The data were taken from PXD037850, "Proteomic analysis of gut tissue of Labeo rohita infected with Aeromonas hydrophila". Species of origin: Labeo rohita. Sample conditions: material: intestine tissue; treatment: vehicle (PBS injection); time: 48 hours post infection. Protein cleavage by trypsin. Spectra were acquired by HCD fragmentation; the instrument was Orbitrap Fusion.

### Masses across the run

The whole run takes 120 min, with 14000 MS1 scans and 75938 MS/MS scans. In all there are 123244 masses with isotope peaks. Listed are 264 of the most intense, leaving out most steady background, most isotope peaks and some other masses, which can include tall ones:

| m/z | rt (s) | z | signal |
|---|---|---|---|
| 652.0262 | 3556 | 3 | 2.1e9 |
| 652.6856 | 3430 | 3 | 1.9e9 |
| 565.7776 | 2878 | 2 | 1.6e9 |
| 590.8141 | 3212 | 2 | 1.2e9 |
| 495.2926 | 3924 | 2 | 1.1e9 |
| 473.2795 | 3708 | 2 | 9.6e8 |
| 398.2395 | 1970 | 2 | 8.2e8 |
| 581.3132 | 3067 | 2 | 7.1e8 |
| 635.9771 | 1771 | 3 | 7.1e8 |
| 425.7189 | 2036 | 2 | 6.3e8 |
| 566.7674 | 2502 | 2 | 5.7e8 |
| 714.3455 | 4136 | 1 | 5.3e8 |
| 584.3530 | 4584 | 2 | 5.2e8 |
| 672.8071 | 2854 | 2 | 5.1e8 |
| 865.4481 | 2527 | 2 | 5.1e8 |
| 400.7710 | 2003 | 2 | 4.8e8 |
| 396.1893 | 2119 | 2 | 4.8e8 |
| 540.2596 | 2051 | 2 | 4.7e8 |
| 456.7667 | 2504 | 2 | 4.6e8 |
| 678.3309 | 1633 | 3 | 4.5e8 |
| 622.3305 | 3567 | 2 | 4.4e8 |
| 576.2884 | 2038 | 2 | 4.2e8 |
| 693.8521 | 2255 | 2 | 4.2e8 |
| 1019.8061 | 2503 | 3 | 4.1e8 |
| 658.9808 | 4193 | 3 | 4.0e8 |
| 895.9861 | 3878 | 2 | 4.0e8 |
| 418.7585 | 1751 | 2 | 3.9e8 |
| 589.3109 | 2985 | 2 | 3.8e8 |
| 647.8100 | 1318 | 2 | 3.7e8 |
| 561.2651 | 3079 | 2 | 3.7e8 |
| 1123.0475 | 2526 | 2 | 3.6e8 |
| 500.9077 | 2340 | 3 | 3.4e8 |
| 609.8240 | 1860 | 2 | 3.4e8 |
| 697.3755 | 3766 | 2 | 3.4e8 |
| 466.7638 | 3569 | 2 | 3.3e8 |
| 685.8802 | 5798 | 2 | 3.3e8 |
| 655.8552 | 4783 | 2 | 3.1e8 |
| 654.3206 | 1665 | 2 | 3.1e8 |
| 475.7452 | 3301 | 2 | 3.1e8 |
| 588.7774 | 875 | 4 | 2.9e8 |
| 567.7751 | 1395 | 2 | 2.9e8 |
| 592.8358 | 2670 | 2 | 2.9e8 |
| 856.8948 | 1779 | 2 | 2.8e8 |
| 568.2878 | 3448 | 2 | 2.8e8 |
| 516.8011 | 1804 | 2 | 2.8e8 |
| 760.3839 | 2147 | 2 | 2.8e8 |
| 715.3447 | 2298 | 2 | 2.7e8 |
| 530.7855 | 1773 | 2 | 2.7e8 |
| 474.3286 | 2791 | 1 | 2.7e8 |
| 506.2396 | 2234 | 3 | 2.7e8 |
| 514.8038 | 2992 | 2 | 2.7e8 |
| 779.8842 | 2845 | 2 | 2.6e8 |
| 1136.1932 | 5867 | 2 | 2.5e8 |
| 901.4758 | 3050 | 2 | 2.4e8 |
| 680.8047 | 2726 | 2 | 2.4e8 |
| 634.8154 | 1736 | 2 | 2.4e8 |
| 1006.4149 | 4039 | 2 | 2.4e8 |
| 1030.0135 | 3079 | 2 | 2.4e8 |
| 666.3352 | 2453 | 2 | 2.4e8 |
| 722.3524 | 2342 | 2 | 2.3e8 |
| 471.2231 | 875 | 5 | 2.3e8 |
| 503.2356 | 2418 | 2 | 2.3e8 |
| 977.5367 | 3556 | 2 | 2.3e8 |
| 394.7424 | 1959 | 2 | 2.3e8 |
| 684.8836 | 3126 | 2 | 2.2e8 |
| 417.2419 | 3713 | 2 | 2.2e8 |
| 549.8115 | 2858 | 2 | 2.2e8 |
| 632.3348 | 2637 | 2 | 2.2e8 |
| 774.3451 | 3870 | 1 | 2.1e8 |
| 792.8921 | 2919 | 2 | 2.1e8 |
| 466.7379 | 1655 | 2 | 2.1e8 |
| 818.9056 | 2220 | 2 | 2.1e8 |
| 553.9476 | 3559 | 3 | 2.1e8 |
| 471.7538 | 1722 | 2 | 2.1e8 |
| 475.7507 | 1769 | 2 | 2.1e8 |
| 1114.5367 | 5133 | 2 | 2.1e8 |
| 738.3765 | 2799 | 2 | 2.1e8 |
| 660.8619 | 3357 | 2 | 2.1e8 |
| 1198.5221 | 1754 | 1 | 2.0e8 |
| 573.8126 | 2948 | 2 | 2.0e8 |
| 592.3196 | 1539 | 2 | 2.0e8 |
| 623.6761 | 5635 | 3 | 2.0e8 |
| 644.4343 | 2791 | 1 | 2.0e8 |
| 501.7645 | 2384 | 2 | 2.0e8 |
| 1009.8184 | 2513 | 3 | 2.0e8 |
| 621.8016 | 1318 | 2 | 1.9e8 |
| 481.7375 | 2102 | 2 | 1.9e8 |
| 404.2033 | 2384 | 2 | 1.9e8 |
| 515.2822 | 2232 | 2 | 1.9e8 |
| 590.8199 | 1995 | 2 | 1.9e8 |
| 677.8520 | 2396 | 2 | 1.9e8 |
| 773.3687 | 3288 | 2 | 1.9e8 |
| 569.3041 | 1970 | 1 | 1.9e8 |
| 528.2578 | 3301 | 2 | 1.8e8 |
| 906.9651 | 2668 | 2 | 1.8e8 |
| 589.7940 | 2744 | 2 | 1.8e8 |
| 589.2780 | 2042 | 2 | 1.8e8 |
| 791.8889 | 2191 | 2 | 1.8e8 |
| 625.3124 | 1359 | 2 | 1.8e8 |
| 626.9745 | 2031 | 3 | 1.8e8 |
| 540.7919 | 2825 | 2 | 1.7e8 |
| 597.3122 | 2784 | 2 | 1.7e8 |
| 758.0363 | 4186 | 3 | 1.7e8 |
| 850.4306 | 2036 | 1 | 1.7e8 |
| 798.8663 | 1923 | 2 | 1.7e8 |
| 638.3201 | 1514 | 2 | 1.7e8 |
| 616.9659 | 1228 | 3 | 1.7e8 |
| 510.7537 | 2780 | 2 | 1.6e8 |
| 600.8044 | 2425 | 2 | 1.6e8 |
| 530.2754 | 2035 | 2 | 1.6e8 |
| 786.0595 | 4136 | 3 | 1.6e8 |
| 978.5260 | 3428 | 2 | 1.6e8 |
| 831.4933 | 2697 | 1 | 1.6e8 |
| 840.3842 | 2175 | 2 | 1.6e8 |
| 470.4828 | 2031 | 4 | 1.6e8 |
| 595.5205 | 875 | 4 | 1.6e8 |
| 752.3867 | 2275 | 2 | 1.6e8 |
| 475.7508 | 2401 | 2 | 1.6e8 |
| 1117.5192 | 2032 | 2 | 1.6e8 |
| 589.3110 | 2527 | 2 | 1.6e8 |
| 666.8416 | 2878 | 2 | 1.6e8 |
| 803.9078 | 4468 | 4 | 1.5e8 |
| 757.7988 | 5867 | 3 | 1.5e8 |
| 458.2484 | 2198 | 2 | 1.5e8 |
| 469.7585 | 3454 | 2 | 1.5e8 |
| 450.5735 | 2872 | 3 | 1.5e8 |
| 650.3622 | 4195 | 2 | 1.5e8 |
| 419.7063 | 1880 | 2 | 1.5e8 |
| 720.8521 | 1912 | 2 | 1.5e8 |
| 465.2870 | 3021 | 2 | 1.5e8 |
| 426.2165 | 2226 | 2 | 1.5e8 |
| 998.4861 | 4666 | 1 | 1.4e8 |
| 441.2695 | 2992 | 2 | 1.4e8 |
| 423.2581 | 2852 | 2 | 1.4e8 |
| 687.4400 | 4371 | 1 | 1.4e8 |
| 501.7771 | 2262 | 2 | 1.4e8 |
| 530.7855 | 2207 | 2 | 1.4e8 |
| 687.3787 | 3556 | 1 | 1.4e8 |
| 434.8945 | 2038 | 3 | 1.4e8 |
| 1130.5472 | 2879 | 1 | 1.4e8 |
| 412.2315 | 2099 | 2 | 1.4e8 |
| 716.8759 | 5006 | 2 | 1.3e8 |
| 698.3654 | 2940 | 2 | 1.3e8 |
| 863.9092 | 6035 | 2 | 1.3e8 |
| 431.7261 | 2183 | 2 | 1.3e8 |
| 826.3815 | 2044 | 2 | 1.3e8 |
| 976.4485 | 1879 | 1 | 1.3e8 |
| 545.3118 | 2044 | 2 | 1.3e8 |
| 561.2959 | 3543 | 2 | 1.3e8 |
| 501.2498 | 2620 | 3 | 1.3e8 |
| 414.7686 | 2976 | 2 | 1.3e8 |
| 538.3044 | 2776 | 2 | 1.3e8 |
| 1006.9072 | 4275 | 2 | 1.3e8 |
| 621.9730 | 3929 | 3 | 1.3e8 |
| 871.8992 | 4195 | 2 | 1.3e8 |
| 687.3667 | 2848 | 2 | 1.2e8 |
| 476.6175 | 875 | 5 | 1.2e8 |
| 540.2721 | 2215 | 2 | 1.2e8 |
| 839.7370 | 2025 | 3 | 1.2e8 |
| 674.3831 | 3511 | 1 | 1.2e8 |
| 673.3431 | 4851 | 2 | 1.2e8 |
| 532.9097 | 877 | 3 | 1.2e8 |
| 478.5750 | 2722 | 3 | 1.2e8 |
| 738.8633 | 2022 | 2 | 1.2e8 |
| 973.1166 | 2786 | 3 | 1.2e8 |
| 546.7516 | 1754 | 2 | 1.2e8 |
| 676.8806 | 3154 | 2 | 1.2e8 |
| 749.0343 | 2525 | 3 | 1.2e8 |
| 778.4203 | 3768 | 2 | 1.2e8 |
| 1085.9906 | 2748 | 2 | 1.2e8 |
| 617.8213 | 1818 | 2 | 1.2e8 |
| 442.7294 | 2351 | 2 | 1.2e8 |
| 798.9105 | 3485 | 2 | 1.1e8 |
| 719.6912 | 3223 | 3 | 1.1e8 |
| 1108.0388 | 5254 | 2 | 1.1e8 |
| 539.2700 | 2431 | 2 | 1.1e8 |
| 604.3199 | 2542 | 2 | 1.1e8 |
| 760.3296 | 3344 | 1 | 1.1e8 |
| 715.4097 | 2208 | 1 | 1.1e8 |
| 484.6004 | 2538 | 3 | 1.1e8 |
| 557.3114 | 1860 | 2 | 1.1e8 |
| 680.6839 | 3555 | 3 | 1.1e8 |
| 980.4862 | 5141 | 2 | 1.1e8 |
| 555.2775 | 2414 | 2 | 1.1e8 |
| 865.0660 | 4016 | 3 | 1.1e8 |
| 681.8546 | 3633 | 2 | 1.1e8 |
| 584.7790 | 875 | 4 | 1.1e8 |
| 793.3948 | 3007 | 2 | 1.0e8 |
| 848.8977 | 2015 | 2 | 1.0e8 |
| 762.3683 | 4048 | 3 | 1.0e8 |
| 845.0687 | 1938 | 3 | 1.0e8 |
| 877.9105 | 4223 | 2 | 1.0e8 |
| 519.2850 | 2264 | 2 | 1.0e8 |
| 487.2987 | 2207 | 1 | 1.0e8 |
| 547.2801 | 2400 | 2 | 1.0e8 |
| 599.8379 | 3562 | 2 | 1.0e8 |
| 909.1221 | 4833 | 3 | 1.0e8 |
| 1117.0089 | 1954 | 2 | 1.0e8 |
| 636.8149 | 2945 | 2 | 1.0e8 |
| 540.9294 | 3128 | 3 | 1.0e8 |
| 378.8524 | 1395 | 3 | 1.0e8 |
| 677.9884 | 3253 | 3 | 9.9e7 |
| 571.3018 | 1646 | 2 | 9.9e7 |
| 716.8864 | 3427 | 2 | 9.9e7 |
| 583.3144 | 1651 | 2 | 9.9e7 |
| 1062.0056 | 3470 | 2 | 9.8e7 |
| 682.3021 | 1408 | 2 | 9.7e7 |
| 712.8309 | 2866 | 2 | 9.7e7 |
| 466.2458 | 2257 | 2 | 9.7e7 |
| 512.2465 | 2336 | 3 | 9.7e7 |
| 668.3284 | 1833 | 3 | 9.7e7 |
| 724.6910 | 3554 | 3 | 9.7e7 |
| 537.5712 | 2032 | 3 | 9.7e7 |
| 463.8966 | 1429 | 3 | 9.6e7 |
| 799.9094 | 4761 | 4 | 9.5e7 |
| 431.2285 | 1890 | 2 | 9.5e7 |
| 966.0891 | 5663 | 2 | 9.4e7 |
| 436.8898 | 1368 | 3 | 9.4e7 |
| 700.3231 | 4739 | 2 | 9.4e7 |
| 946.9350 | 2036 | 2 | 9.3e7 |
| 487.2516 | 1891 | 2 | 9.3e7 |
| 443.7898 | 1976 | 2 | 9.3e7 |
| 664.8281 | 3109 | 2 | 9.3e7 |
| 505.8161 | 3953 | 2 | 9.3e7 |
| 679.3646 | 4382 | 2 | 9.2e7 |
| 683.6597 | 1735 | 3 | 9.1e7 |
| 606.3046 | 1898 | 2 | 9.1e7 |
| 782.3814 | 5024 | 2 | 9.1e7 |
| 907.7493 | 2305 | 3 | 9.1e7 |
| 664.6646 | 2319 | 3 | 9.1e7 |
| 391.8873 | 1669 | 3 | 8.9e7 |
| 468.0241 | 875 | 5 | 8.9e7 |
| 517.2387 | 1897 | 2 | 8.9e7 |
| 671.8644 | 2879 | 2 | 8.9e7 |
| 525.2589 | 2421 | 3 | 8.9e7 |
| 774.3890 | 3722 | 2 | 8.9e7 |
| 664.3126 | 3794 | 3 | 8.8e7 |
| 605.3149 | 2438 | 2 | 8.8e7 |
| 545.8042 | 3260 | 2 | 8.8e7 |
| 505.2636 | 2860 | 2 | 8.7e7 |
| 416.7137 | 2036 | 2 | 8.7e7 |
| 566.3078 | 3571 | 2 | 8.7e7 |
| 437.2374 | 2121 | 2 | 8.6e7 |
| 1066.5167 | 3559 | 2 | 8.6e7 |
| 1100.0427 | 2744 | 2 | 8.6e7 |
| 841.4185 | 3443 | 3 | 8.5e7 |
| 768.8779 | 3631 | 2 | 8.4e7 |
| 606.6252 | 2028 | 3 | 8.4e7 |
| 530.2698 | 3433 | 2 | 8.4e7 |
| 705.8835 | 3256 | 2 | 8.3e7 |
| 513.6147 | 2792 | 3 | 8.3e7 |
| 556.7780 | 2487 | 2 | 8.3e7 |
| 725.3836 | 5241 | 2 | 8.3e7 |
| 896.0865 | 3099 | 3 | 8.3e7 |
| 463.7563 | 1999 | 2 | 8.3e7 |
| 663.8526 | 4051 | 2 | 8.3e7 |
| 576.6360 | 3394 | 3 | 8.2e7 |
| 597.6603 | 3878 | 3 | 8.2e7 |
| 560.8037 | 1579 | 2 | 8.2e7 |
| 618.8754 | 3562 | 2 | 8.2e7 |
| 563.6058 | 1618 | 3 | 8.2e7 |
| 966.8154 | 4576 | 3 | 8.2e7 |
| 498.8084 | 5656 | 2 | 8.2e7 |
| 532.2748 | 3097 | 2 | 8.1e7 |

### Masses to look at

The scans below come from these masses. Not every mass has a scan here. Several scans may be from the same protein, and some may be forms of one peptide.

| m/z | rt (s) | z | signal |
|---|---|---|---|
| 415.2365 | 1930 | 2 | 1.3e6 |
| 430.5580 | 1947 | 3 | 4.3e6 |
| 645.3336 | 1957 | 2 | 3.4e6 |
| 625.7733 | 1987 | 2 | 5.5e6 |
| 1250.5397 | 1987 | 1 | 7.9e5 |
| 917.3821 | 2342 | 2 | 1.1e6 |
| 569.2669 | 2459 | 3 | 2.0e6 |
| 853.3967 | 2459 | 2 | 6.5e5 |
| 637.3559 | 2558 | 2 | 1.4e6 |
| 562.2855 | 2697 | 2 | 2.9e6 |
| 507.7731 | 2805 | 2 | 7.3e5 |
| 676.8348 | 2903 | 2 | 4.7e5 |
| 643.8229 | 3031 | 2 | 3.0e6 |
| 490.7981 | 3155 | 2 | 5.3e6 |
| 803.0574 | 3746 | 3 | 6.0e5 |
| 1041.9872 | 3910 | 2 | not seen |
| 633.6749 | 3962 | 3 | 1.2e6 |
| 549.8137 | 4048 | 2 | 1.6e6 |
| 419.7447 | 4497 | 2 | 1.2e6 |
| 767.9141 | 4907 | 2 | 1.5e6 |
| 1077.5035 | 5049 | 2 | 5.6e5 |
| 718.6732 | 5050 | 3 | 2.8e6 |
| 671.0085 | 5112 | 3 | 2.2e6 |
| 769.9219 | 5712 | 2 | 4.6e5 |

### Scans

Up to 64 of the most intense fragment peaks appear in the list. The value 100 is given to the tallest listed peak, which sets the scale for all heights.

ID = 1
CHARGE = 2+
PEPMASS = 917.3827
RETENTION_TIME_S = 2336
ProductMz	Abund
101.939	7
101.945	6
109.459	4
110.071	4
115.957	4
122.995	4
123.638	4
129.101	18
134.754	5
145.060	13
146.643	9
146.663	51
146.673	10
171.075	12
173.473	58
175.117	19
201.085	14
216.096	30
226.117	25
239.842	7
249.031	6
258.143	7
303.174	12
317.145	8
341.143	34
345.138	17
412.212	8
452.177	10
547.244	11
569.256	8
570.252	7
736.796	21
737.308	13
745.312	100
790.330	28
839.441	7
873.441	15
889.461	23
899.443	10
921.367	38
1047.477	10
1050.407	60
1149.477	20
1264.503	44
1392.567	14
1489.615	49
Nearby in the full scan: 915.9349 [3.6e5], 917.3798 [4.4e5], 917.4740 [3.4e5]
Assignments: y1 +R 175.12; y2 +Q 303.17; y4 +DE 547.24; y6 +NE 790.33; y7 +M 921.37; y8 +E 1050.41; y9 +V 1149.48; y10 +D 1264.50; y11 +Q 1392.57; y12 +P 1489.62; y12²⁺ 745.31; b2 +SG 145.06; b3 +A 216.10; b4 +E 345.14; b6 +PQ 570.25; y12-NH3²⁺ 736.80; a4 317.15; int AE 201.09; int PQ 226.12; int PQD 341.14; int PQDVE 569.26
Suggested sequence: SGAEPQDVEMNEDEQR
Match probability: 99%
Protein: 26S proteasome non-ATPase regulatory subunit 3 (ROHU_027124, A0A498M9B4)

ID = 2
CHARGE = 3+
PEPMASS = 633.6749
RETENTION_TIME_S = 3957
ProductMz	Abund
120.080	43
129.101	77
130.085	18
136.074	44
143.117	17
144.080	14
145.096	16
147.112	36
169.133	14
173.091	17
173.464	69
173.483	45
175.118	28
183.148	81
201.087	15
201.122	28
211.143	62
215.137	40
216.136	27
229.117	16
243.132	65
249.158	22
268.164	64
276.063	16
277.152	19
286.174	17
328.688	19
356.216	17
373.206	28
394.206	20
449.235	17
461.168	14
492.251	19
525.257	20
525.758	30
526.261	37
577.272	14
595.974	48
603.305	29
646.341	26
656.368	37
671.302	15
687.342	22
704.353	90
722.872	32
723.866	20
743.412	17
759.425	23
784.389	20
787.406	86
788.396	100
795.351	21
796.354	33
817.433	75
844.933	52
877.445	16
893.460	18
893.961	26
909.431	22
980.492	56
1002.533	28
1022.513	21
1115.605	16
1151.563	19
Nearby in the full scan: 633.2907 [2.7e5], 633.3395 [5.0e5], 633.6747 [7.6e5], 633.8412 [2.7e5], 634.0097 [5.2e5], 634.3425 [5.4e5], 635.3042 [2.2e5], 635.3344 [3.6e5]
Assignments: y1 +K 147.11; y5 577.27; y7 +PL 787.41; y7²⁺ 394.21; y9 +SK 1002.53; y13²⁺ 722.87; y14²⁺ +M 788.40; y15²⁺ +L 844.93; y16²⁺ +P 893.46; y16³⁺ 595.97; b2 +LP 211.14; b7 784.39; y1-H2O 129.10; y1-NH3 130.09; a2 183.15; int MAEE 461.17; int PLMAEE 671.30; y16²⁺ isotope 893.96
Suggested sequence: LPLMAEEISKPLC[Carbamidomethyl]AAQK
Match probability: 99%
Protein: Flotillin (H4Q32_017695, A0ABQ8LY27)

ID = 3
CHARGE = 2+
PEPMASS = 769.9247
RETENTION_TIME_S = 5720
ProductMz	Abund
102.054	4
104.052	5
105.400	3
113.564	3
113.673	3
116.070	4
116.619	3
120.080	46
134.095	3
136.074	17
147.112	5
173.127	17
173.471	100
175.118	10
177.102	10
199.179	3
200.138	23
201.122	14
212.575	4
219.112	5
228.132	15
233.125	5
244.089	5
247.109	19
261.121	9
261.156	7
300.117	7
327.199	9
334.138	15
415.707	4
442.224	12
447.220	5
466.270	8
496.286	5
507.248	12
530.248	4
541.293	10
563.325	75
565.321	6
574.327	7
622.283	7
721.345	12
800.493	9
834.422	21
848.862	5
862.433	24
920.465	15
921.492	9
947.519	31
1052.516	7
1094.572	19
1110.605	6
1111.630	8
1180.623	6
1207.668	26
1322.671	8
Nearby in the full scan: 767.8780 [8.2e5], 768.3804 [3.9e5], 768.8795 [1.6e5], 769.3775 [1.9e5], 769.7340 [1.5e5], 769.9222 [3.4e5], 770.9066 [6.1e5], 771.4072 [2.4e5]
Assignments: y1 +R 175.12; y5 574.33; y7 +LL 800.49; y10 +PYF 1207.67; b2 +SL 201.12; b7-H2O 834.42; a2 173.13; M immonium 104.05; F immonium 120.08; Y immonium 136.07
Suggested sequence: SLMPYFLLTQAVR
Match probability: 65%
Runners-up: other, probability 35%
Protein: 26S proteasome non-ATPase regulatory subunit 3 (ROHU_027124, A0A498M9B4), if the peptide is right
Likely interfering peptide: FADLFILVDSSASR, 2+, precursor 770.91. Ions: b2 219.11; b3 334.14; b4 447.22; y5 507.25; y7 721.35; y10 1094.57

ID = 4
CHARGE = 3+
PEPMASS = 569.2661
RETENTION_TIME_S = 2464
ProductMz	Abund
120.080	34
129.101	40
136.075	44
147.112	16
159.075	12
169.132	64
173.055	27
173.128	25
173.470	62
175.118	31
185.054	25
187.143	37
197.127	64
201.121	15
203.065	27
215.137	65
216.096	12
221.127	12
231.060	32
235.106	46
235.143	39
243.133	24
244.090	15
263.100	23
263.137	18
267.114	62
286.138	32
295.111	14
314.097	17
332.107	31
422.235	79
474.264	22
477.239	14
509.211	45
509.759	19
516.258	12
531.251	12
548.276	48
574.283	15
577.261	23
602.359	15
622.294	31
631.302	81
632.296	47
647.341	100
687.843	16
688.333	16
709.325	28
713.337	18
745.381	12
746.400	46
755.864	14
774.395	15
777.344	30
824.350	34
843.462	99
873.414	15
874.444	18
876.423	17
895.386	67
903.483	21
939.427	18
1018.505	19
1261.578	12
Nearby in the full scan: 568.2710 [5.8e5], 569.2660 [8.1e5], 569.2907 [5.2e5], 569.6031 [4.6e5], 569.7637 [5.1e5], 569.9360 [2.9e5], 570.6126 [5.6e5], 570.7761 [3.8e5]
Assignments: y1 +R 175.12; y4 +EAV 474.26; y5 +K 602.36; y8 +SDV 903.48; y9 +D 1018.51; y9²⁺ 509.76; y10²⁺ +E 574.28; y11²⁺ +N 631.30; y12²⁺ +I 687.84; b2 +DD 231.06; b3 +T 332.11; y11-H2O²⁺ 622.29; b3-H2O 314.10; a2 203.07
Suggested sequence: DDTINEDSDVKEAVR
Match probability: 99%
Protein: Cytochrome b-c1 complex subunit 7 (H4Q32_006218, A0ABQ8LQH2)

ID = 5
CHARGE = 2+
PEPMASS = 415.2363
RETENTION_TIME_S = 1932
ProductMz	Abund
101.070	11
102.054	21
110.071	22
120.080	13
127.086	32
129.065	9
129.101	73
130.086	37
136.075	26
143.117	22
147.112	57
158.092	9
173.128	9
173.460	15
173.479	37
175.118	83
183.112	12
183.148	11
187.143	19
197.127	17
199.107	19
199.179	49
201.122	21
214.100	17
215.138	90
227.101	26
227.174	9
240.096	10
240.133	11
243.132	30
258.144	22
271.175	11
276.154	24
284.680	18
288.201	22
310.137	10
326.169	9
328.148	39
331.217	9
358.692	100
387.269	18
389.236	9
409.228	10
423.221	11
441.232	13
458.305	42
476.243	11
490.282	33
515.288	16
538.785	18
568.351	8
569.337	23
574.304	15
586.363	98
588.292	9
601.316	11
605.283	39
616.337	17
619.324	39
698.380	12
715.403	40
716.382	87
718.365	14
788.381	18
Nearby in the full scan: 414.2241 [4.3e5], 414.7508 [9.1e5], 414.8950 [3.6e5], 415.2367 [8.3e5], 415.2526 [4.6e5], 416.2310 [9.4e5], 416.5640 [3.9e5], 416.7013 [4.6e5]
Assignments: y1 +K 147.11; y2 +E 276.15; y3 +I 389.24; y4 +T 490.28; y5 +E 619.32; y6 +P 716.38; y6²⁺ 358.69; b4 441.23; y1-H2O 129.10; y1-NH3 130.09; y2-H2O 258.14; y5-H2O 601.32; b4-H2O 423.22; a2 183.15; int PET-H2O 310.14; int PET 328.15; E immonium 102.05
Suggested sequence: LPETIEK
Match probability: 98%
Protein: a variant or close relative of Flotillin (H4Q32_017695, A0ABQ8LY27)

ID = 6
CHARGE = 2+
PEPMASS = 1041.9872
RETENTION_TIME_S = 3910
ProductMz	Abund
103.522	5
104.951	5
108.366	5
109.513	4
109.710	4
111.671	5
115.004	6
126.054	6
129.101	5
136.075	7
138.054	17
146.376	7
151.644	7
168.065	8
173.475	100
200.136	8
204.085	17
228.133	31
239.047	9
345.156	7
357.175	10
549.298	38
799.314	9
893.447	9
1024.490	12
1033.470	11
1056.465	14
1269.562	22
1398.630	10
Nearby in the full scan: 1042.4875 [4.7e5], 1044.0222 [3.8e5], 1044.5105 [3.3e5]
Assignments: y5 549.30; y9 1056.47; y12 +GGV 1269.56; y13 +E 1398.63; b2 +LN 228.13; y1-H2O 129.10; a2 200.14; prec-NH3²⁺ 1033.47; Y immonium 136.08
Suggested sequence: LNINTEEGGVDYNDPSFAK
Match probability: 90%
Protein: Cell division cycle 5-like protein (H4Q32_010713, A0ABQ8LUL2)

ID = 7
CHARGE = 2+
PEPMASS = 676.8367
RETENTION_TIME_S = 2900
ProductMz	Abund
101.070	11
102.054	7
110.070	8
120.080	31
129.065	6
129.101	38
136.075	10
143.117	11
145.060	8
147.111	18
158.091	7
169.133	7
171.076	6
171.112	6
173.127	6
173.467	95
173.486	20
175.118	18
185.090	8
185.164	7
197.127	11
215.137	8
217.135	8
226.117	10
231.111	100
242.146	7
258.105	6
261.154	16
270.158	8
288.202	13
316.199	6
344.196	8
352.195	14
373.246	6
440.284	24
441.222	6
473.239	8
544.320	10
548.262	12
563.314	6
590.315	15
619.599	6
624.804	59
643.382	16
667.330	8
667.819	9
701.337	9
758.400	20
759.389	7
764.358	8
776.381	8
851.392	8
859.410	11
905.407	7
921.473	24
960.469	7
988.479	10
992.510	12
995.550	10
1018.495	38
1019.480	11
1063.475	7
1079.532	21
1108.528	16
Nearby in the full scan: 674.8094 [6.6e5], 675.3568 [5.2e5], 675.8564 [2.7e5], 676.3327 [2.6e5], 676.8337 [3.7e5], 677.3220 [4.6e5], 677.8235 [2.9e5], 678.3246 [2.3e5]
Assignments: none made
Suggested sequence: unassigned

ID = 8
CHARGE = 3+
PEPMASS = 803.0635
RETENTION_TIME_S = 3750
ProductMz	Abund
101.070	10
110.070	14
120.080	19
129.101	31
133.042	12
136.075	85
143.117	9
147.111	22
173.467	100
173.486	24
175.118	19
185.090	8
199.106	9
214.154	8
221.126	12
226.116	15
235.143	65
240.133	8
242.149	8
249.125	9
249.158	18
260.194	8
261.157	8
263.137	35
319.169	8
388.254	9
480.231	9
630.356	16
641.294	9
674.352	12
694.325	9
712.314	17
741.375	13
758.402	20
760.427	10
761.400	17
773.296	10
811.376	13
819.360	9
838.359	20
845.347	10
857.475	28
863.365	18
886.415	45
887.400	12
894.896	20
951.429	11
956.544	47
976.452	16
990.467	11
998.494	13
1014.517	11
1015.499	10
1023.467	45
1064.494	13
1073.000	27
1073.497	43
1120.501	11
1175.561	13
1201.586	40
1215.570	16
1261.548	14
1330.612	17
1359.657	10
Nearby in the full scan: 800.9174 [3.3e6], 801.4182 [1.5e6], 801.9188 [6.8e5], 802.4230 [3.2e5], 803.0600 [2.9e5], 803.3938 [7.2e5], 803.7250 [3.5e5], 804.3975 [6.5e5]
Assignments: y1 +K 147.11; y2 +L 260.19; y3 +Q 388.25; y5 +NQ 630.36; y6 +Q 758.40; y7 +V 857.48; y8 +V 956.54; b7 863.37; b8 +L 976.45; y1-H2O 129.10; y6-NH3 741.38; b7-H2O 845.35; Q immonium 101.07; H immonium 110.07; F immonium 120.08; C(cam) immonium 133.04; Y immonium 136.08
Suggested sequence: HFEQYGTLTDC[Carbamidomethyl]VVVQNQQLK
Match probability: 90%
Protein: Heterogeneous nuclear ribonucleoprotein A0 (H4Q32_020716, A0ABQ8M281)

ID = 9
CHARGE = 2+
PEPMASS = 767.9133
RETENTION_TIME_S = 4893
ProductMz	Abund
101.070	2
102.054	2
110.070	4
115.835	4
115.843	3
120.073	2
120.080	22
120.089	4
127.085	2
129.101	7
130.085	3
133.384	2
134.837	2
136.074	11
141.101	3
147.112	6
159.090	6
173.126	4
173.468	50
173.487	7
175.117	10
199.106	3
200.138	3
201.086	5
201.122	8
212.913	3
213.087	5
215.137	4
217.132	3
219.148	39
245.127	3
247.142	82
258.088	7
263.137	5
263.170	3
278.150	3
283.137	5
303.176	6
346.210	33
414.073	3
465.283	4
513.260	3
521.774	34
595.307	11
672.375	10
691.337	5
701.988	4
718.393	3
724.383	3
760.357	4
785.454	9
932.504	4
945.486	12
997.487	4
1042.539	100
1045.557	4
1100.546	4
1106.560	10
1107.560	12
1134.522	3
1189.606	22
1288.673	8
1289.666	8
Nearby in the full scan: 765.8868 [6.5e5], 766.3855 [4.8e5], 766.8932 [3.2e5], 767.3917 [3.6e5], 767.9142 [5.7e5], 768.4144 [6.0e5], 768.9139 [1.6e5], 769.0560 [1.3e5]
Assignments: y1 +R 175.12; y2 +Q 303.18; y5 +QQI 672.38; y6 +I 785.45; y7 +C[Carbamidomethyl] 945.49; y8 +P 1042.54; y8²⁺ 521.77; y9 +F 1189.61; y9²⁺ 595.31; y10 +V 1288.67; b2 +VF 247.14; b3 +V 346.21; y8-NH3²⁺ 513.26; a2 219.15; int FP-CO 217.13; int FP 245.13; int PC[Carbamidomethyl] 258.09; Q immonium 101.07; F immonium 120.08; y10 isotope 1289.67
Suggested sequence: VFVFPC[Carbamidomethyl]IQQIQR
Match probability: 99%
Protein: Flotillin (H4Q32_017695, A0ABQ8LY27)

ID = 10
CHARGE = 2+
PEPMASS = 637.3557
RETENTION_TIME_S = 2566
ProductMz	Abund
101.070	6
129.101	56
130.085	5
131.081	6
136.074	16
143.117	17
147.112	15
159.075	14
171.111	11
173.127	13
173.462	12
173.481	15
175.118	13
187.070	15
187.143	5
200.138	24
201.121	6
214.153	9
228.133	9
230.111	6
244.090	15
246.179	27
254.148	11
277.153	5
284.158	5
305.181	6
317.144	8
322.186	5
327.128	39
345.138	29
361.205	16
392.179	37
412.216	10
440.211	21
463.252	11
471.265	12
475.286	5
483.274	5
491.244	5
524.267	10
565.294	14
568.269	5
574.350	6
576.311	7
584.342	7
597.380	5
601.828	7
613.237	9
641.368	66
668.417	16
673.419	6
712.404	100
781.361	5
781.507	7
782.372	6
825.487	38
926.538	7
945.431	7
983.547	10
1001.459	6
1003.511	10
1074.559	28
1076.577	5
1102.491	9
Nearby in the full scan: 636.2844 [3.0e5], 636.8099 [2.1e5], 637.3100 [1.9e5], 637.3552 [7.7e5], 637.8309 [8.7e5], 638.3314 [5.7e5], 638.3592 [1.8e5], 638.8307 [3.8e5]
Assignments: y1 +K 147.11; y3 +GT 305.18; y9 1003.51; y10 +A 1074.56; y11²⁺ +K 601.83; b2 +AK 200.14; y1-H2O 129.10; y1-NH3 130.09; y6-NH3²⁺ 322.19; b3-NH3 254.15
Suggested sequence: AKAEVDEILGTK
Match probability: 90%
Protein: Cholesterol 24-hydroxylase (ROHU_004664, A0A498NKS8)

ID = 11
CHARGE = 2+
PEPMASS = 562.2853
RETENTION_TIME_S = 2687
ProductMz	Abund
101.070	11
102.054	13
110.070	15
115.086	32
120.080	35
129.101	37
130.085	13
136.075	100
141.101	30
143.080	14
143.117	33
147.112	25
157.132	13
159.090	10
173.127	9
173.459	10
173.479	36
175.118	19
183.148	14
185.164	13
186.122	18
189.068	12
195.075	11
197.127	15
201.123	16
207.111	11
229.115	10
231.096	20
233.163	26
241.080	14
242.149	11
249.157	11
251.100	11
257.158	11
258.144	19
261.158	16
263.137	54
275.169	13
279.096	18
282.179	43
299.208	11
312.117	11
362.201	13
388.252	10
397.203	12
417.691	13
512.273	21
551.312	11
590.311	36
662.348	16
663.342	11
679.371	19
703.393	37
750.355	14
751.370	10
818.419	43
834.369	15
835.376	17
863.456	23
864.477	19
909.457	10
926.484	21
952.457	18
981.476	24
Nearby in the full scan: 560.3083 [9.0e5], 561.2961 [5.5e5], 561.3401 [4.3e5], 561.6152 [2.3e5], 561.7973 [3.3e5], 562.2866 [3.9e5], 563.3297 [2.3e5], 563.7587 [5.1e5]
Assignments: y1 +K 147.11; y3 +NT 362.20; y5 +EV 590.31; y6 +I 703.39; y7 +D 818.42; y8 +Y 981.48; b2 +AA 143.08; y1-H2O 129.10; y1-NH3 130.09; a2 115.09; E immonium 102.05; Y immonium 136.08
Suggested sequence: AAYDIEVNTK
Match probability: 99%
Protein: Flotillin (H4Q32_017695, A0ABQ8LY27)

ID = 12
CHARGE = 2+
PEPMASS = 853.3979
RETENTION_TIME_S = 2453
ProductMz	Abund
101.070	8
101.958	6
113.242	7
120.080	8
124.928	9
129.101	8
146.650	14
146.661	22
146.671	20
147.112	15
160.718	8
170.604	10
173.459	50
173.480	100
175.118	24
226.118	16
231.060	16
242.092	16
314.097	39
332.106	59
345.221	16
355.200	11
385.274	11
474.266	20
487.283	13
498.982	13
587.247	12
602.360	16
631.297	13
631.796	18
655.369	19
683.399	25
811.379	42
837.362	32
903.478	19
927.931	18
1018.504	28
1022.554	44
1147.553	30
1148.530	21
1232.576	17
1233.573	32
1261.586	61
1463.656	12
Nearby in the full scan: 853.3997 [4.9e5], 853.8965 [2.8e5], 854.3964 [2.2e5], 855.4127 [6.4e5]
Same neutral mass as scan 4, at another charge and at about the same time. Recurring here: scan 4's b2, b3, y1, y4, y5, y8, y9 and y11²⁺.
Assignments: y1 +R 175.12; y3 +AV 345.22; y4 +E 474.27; y5 +K 602.36; y8 +SDV 903.48; y9 +D 1018.50; y10 +E 1147.55; y11 +N 1261.59; y11²⁺ 631.30; b2 +DD 231.06; b3 +T 332.11; b3-H2O 314.10; y11²⁺ isotope 631.80
Suggested sequence: DDTINEDSDVKEAVR
Match probability: 99%
Protein: Cytochrome b-c1 complex subunit 7 (H4Q32_006218, A0ABQ8LQH2)

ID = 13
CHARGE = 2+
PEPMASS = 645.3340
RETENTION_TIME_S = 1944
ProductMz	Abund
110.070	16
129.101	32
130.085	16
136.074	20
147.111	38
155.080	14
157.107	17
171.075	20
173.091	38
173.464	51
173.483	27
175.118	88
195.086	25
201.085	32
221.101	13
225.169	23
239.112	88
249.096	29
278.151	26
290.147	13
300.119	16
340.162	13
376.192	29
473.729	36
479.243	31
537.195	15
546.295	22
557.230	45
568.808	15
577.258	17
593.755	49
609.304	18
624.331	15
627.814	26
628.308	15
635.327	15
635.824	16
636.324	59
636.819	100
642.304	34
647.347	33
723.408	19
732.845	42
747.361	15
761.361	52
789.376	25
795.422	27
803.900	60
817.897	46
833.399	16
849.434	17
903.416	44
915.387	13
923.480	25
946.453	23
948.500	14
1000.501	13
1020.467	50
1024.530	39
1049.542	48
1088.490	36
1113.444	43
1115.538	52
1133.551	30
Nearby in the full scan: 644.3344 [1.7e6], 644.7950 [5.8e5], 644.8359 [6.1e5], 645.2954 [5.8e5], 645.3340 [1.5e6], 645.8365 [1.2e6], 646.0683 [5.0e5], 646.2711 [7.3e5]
Assignments: y1 +R 175.12; y2 +D 290.15; y8 1020.47; y9 +L 1133.55; b6 723.41; b9 +YND 1115.54; y1-H2O 157.11; prec-H2O²⁺ 636.32; prec-NH3²⁺ 636.82; Y immonium 136.07
Suggested sequence: RLPEQVYNDR
Match probability: 99%
Protein: Cytochrome b-c1 complex subunit 7 (H4Q32_006218, A0ABQ8LQH2)

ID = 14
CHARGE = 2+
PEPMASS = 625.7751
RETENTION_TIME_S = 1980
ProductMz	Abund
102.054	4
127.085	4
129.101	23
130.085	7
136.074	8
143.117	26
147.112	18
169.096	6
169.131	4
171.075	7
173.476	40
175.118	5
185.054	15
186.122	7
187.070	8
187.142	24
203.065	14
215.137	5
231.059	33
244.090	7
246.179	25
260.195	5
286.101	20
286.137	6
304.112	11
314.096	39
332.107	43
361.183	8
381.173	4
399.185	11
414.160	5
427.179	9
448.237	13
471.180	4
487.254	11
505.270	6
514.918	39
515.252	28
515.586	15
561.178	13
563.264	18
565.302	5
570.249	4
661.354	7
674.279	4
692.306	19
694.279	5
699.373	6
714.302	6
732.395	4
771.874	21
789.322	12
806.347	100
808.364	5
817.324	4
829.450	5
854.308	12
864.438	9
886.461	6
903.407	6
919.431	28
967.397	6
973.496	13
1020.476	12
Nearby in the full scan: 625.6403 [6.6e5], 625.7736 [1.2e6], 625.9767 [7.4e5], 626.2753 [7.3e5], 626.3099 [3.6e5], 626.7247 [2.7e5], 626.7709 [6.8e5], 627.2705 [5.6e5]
Against scan 4, this peptide measures about 455.24 Da lighter. Recurring here: scan 4's b2 and b3. Moved by the same mass: scan 4's y8 to 448.24 (y4 here), y9 to 563.26 (y5 here).
Assignments: y1 +K 147.11; y2 +V 246.18; y4 +SD 448.24; y5 +D 563.26; y6 +E 692.31; y7 +N 806.35; y8 +I 919.43; y9 +T 1020.48; b2 +DD 231.06; b3 +T 332.11; y1-H2O 129.10; y1-NH3 130.09; y7-NH3 789.32; b3-H2O 314.10; b4-H2O 427.18; a2 203.07; a3 304.11; int TI-CO 187.14; int TI 215.14; int NE 244.09; E immonium 102.05
Suggested sequence: DDTINEDSDVK
Match probability: 99%
Protein: Cytochrome b-c1 complex subunit 7 (H4Q32_006218, A0ABQ8LQH2)

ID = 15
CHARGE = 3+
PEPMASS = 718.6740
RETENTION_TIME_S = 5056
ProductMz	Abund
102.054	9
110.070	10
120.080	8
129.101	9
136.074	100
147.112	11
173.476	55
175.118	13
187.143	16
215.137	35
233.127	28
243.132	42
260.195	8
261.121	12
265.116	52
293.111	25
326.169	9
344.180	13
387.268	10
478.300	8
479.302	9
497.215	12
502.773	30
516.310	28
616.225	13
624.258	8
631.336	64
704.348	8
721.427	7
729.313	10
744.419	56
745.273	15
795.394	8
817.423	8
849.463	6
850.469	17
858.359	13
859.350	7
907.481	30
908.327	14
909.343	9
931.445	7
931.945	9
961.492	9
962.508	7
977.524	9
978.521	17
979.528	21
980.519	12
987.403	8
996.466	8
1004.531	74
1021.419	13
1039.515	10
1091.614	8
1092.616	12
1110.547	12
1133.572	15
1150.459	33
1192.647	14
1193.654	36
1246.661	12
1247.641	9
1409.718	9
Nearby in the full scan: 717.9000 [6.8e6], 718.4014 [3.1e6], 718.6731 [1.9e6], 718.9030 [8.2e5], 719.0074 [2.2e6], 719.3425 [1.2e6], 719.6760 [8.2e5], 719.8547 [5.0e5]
Assignments: y1 +R 175.12; y3 +VI 387.27; y4 +E 516.31; y5 +D 631.34; y6 +L 744.42; y7 +Y 907.48; y8 +P 1004.53; y8²⁺ 502.77; y9 +E 1133.57; y10 +L 1246.66; y11 +Y 1409.72; y15²⁺ 931.45; b2 +YE 293.11; b6 745.27; b7 +Y 908.33; b8 +L 1021.42; b9 +E 1150.46; b10²⁺ +P 624.26; a2 265.12; int PY-CO 233.13; int PY 261.12; E immonium 102.05; H immonium 110.07; Y immonium 136.07; y15²⁺ isotope 931.95
Suggested sequence: YEEDAHYLEPYLDEVIR
Match probability: 99%
Protein: Cytochrome b-c1 complex subunit 7 (H4Q32_006218, A0ABQ8LQH2)
Likely interfering peptide: IETLQEEIAFLK, 2+, precursor 717.40. Ions: y1 147.11; b2 243.13; y2 260.20; b3 344.18; y4 478.30; y7 849.46; y8 977.52

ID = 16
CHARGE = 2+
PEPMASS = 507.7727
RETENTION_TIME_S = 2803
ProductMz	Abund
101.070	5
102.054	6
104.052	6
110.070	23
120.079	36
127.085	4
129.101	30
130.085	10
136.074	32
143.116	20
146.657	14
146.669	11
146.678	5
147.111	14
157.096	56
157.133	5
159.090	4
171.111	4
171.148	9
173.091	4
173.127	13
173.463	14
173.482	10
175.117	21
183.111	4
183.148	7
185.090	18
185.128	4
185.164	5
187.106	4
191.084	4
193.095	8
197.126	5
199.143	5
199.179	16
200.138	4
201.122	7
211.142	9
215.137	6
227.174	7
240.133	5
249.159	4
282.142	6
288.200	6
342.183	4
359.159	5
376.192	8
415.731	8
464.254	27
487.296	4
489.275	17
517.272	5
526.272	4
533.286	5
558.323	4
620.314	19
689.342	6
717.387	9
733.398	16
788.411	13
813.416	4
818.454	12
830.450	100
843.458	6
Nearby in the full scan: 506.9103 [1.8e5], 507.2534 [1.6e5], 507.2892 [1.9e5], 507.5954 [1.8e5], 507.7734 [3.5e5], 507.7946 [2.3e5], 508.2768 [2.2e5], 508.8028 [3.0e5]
Assignments: y1 +R 175.12; y4 +SGG 376.19; y5 +I 489.28; y6 +M 620.31; y7 +L 733.40; y8 +P 830.45; y8²⁺ 415.73; y9²⁺ +P 464.25; b2 +SP 185.09; b3 +P 282.14; b5 +LM 526.27; y8-NH3 813.42; a2 157.10; int IS-CO 173.13; int IS-H2O 183.11; int PL-CO 183.15; int IS 201.12; int PL 211.14; int PLM 342.18; M immonium 104.05
Suggested sequence: SPPLMISGGR
Match probability: 99%
Protein: a variant or close relative of Flotillin (H4Q32_017695, A0ABQ8LY27)

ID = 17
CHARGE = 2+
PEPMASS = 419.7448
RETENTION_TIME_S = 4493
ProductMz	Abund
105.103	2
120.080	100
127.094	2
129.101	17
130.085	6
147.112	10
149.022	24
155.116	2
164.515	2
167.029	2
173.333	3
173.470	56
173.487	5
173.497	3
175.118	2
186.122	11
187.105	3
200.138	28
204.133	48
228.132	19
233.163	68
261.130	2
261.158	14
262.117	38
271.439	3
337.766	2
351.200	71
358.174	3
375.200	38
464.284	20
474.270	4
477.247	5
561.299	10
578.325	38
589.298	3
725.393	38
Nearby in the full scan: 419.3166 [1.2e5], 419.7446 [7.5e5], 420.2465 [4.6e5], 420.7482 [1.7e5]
Assignments: y1 +K 147.11; y2 +G 204.13; y3 +F 351.20; y4 +L 464.28; y5 +N 578.33; y6 +F 725.39; b2 +LF 261.16; b3 +N 375.20; y1-H2O 129.10; y1-NH3 130.09; y2-H2O 186.12; y2-NH3 187.11; y5-NH3 561.30; b3-NH3 358.17; a2 233.16; int NL-CO 200.14; int NL 228.13; int FN 262.12; F immonium 120.08
Suggested sequence: LFNLFGK
Match probability: 99%
Protein: Cholesterol 24-hydroxylase (ROHU_004664, A0A498NKS8)

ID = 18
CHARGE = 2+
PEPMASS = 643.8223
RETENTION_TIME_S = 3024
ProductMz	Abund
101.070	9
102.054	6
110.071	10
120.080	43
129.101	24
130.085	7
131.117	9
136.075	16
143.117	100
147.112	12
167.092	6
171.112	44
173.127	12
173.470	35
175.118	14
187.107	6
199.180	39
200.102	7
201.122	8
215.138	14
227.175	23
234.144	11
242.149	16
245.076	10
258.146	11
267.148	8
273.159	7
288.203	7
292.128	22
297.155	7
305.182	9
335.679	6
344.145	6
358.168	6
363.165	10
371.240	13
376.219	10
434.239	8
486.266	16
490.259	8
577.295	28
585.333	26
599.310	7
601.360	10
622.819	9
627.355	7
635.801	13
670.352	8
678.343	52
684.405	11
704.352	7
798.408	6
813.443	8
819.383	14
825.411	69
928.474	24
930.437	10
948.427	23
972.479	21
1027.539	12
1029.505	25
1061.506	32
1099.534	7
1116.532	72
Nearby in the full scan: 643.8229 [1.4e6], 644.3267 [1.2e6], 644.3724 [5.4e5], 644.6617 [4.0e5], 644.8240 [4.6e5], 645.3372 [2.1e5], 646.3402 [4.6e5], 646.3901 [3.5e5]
Assignments: y1 +K 147.11; y2 +S 234.14; y3 +A 305.18; y4 +A 376.22; y5 +N 490.26; y6 +S 577.30; y7 +T 678.34; y8 +F 825.41; y9 +F 972.48; y10 +G 1029.51; y11 +S 1116.53; b2 +AV 171.11; b3 +S 258.15; y1-H2O 129.10; y1-NH3 130.09; b4-H2O 297.16; a2 143.12; int VS 187.11; int SGF 292.13; F immonium 120.08
Suggested sequence: AVSGFFTSNAASK
Match probability: 99%
Protein: 26S proteasome non-ATPase regulatory subunit 3 (ROHU_027124, A0A498M9B4)

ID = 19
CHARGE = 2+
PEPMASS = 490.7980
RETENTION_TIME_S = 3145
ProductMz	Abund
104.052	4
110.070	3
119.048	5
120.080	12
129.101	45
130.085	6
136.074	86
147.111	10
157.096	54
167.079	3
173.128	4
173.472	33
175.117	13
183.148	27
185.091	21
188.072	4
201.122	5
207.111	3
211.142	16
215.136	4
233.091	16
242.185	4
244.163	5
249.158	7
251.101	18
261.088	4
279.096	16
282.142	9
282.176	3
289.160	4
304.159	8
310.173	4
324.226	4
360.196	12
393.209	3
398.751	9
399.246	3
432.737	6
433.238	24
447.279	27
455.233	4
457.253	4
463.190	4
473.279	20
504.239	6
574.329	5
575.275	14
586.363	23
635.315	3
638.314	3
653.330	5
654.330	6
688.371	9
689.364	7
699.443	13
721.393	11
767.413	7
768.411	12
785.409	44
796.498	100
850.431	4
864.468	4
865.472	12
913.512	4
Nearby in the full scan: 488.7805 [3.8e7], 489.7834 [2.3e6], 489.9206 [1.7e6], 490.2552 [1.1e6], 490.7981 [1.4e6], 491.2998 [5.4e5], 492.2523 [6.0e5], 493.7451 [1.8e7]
Assignments: y1 +R 175.12; y3 +GG 289.16; y4 +A 360.20; y5 +I 473.28; y6 +L 586.36; y7 +L 699.44; y8 +P 796.50; y8²⁺ 398.75; y9²⁺ +P 447.28; b2 +SP 185.09; b3 +P 282.14; b2-H2O 167.08; a2 157.10; int PLL 324.23
Suggested sequence: SPPLLIAGGR
Match probability: 99%
Protein: Flotillin (H4Q32_017695, A0ABQ8LY27)

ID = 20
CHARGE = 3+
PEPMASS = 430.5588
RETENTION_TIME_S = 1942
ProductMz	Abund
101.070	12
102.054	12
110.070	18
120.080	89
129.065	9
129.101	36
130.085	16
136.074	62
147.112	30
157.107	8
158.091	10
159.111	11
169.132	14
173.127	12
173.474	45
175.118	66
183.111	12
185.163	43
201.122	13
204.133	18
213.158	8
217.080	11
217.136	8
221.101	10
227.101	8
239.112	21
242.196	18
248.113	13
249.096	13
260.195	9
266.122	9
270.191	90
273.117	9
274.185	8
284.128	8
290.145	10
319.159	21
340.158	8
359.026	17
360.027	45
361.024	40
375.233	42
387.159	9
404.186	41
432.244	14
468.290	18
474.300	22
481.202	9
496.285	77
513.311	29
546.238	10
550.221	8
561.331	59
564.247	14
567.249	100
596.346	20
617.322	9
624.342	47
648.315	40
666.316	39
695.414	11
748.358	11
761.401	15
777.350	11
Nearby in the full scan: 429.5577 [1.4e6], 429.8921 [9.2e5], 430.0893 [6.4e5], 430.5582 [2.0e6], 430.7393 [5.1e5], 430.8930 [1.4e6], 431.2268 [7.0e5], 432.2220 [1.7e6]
Assignments: y1 +R 175.12; y2 +D 290.15; y3 +N 404.19; y4 +Y 567.25; y4²⁺ 284.13; y5 +V 666.32; b2 +RL 270.19; b4 +PE 496.29; b5 +Q 624.34; y1-H2O 157.11; y1-NH3 158.09; y2-NH3 273.12; y3-NH3 387.16; y4-NH3 550.22; y6-NH3 777.35; a2 242.20; a4 468.29; a5 596.35; int PE 227.10; Q immonium 101.07; E immonium 102.05; Y immonium 136.07
Suggested sequence: RLPEQVYNDR
Match probability: 99%
Protein: Cytochrome b-c1 complex subunit 7 (H4Q32_006218, A0ABQ8LQH2)

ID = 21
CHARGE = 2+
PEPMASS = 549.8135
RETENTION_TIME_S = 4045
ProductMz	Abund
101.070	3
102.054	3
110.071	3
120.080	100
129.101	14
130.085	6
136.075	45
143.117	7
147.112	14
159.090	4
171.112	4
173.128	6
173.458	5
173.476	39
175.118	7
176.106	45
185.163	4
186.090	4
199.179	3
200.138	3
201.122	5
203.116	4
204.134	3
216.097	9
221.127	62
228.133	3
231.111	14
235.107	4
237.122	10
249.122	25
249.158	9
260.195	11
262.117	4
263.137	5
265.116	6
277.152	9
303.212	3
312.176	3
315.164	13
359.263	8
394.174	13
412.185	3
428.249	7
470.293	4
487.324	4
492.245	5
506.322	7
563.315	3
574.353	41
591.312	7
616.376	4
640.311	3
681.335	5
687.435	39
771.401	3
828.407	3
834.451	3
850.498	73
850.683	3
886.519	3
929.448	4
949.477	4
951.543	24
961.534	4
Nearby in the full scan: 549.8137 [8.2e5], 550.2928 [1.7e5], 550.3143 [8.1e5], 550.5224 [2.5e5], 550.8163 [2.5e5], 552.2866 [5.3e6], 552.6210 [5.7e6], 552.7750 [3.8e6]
Assignments: y1 +K 147.11; y2 +L 260.20; y3 +V 359.26; y4 +Q 487.32; y5 +S 574.35; y6 +L 687.44; y7 +Y 850.50; y8 +T 951.54; b2 +FT 249.12; b3 +Y 412.19; y1-H2O 129.10; y1-NH3 130.09; y4-NH3 470.29; b2-H2O 231.11; b3-H2O 394.17; a2 221.13; int LS-CO 173.13; int QV-CO 200.14; int LS 201.12; int SQ 216.10; int QV 228.13; int TY-CO 237.12; int YL-CO 249.16; int TY 265.12; int YL 277.15; int SQV 315.16; int LSQV 428.25; int YLSQ 492.25; Q immonium 101.07; F immonium 120.08; Y immonium 136.08
Suggested sequence: FTYLSQVLK
Match probability: 99%
Protein: Cholesterol 24-hydroxylase (ROHU_004664, A0A498NKS8)

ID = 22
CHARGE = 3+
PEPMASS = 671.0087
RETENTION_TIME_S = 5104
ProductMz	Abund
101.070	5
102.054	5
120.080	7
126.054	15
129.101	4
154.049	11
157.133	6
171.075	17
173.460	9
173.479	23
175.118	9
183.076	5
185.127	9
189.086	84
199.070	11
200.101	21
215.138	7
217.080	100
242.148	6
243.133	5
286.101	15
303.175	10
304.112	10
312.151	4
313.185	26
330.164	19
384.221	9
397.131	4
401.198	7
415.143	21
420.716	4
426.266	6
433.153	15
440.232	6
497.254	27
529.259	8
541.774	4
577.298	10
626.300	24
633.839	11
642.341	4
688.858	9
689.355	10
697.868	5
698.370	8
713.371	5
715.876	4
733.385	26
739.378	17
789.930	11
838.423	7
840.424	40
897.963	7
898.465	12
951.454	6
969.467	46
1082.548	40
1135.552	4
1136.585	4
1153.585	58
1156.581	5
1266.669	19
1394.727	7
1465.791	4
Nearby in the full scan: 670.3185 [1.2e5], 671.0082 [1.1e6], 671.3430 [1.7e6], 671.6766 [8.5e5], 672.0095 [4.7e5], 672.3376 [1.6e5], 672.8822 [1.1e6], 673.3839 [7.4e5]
Assignments: y1 +R 175.12; y2 +Q 303.18; y3 +H 440.23; y4 +G 497.25; y5 +E 626.30; y6 +L 739.38; y7 +T 840.42; y7²⁺ 420.72; y8 +E 969.47; y9 +L 1082.55; y9²⁺ 541.77; y10 +A 1153.59; y10²⁺ 577.30; y11 +I 1266.67; y11²⁺ 633.84; y12 +Q 1394.73; y12²⁺ 697.87; y13²⁺ +A 733.39; y14²⁺ +I 789.93; y16²⁺ +SE 897.96; b2 +SE 217.08; b3 +S 304.11; b4 +E 433.15; y8-H2O 951.45; y12-H2O²⁺ 688.86; y12-NH3²⁺ 689.36; b2-H2O 199.07; b3-H2O 286.10; b4-H2O 415.14; a2 189.09; int IA-CO 157.13; int IA 185.13; int AQ 200.10; int TL 215.14; int QI 242.15; int EI 243.13; int SEI-H2O 312.15; int IAQ 313.19; int SEI 330.16; int AQIA 384.22; int SEIA 401.20; int IAQI 426.27; Q immonium 101.07; E immonium 102.05; y12²⁺ isotope 698.37; y16²⁺ isotope 898.47
Suggested sequence: SESEIAQIALETLEGHQR
Match probability: 99%
Protein: Flotillin (H4Q32_017695, A0ABQ8LY27)

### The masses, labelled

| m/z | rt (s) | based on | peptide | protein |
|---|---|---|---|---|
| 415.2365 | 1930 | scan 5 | LPETIEK | a variant or close relative of Flotillin (A0ABQ8LY27) |
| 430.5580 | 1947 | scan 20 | RLPEQVYNDR | Cytochrome b-c1 complex subunit 7 (A0ABQ8LQH2) |
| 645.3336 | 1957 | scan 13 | RLPEQVYNDR | Cytochrome b-c1 complex subunit 7 (A0ABQ8LQH2) |
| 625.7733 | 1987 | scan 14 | DDTINEDSDVK | Cytochrome b-c1 complex subunit 7 (A0ABQ8LQH2) |
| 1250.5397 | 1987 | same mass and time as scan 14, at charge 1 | DDTINEDSDVK | Cytochrome b-c1 complex subunit 7 (A0ABQ8LQH2) |
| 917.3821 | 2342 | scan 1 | SGAEPQDVEMNEDEQR | 26S proteasome non-ATPase regulatory subunit 3 (A0A498M9B4) |
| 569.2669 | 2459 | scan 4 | DDTINEDSDVKEAVR | Cytochrome b-c1 complex subunit 7 (A0ABQ8LQH2) |
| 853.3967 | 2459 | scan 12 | DDTINEDSDVKEAVR | Cytochrome b-c1 complex subunit 7 (A0ABQ8LQH2) |
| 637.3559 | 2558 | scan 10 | AKAEVDEILGTK | Cholesterol 24-hydroxylase (A0A498NKS8) |
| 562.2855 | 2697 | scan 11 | AAYDIEVNTK | Flotillin (A0ABQ8LY27) |
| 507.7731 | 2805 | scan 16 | SPPLMISGGR | a variant or close relative of Flotillin (A0ABQ8LY27) |
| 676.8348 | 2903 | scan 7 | unlabelled | - |
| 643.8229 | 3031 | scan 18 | AVSGFFTSNAASK | 26S proteasome non-ATPase regulatory subunit 3 (A0A498M9B4) |
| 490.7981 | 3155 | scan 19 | SPPLLIAGGR | Flotillin (A0ABQ8LY27) |
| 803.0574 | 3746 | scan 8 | HFEQYGTLTDC[Carbamidomethyl]VVVQNQQLK | Heterogeneous nuclear ribonucleoprotein A0 (A0ABQ8M281) |
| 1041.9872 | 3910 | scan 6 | LNINTEEGGVDYNDPSFAK | Cell division cycle 5-like protein (A0ABQ8LUL2) |
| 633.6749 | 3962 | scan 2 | LPLMAEEISKPLC[Carbamidomethyl]AAQK | Flotillin (A0ABQ8LY27) |
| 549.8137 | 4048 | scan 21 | FTYLSQVLK | Cholesterol 24-hydroxylase (A0A498NKS8) |
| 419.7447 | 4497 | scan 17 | LFNLFGK | Cholesterol 24-hydroxylase (A0A498NKS8) |
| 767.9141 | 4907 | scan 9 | VFVFPC[Carbamidomethyl]IQQIQR | Flotillin (A0ABQ8LY27) |
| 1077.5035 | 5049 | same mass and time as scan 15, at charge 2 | YEEDAHYLEPYLDEVIR | Cytochrome b-c1 complex subunit 7 (A0ABQ8LQH2) |
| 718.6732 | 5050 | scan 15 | YEEDAHYLEPYLDEVIR | Cytochrome b-c1 complex subunit 7 (A0ABQ8LQH2) |
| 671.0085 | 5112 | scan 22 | SESEIAQIALETLEGHQR | Flotillin (A0ABQ8LY27) |
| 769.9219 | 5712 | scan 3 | SLMPYFLLTQAVR (uncertain) | 26S proteasome non-ATPase regulatory subunit 3 (A0A498M9B4), if the peptide is right |

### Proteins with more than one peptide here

- Scans 1 and 18: 2 peptides of 26S proteasome non-ATPase regulatory subunit 3 (ROHU_027124, A0A498M9B4). These scans cover residues 19-34 and 96-108 of its 514 residues. Scan 3 may belong here too.
- Scans 2, 5, 9, 11, 16, 19 and 22: 7 peptides of Flotillin (H4Q32_017695, A0ABQ8LY27) or of its close relatives.
- Scans 4, 12, 13, 14, 15 and 20: 4 peptides of Cytochrome b-c1 complex subunit 7 (H4Q32_006218, A0ABQ8LQH2). These scans cover residues 34-58 and 83-99 of its 110 residues.
- Scans 10, 17 and 21: 3 peptides of Cholesterol 24-hydroxylase (ROHU_004664, A0A498NKS8). These scans cover residues 790-796, 1012-1023 and 1034-1042 of its 1174 residues.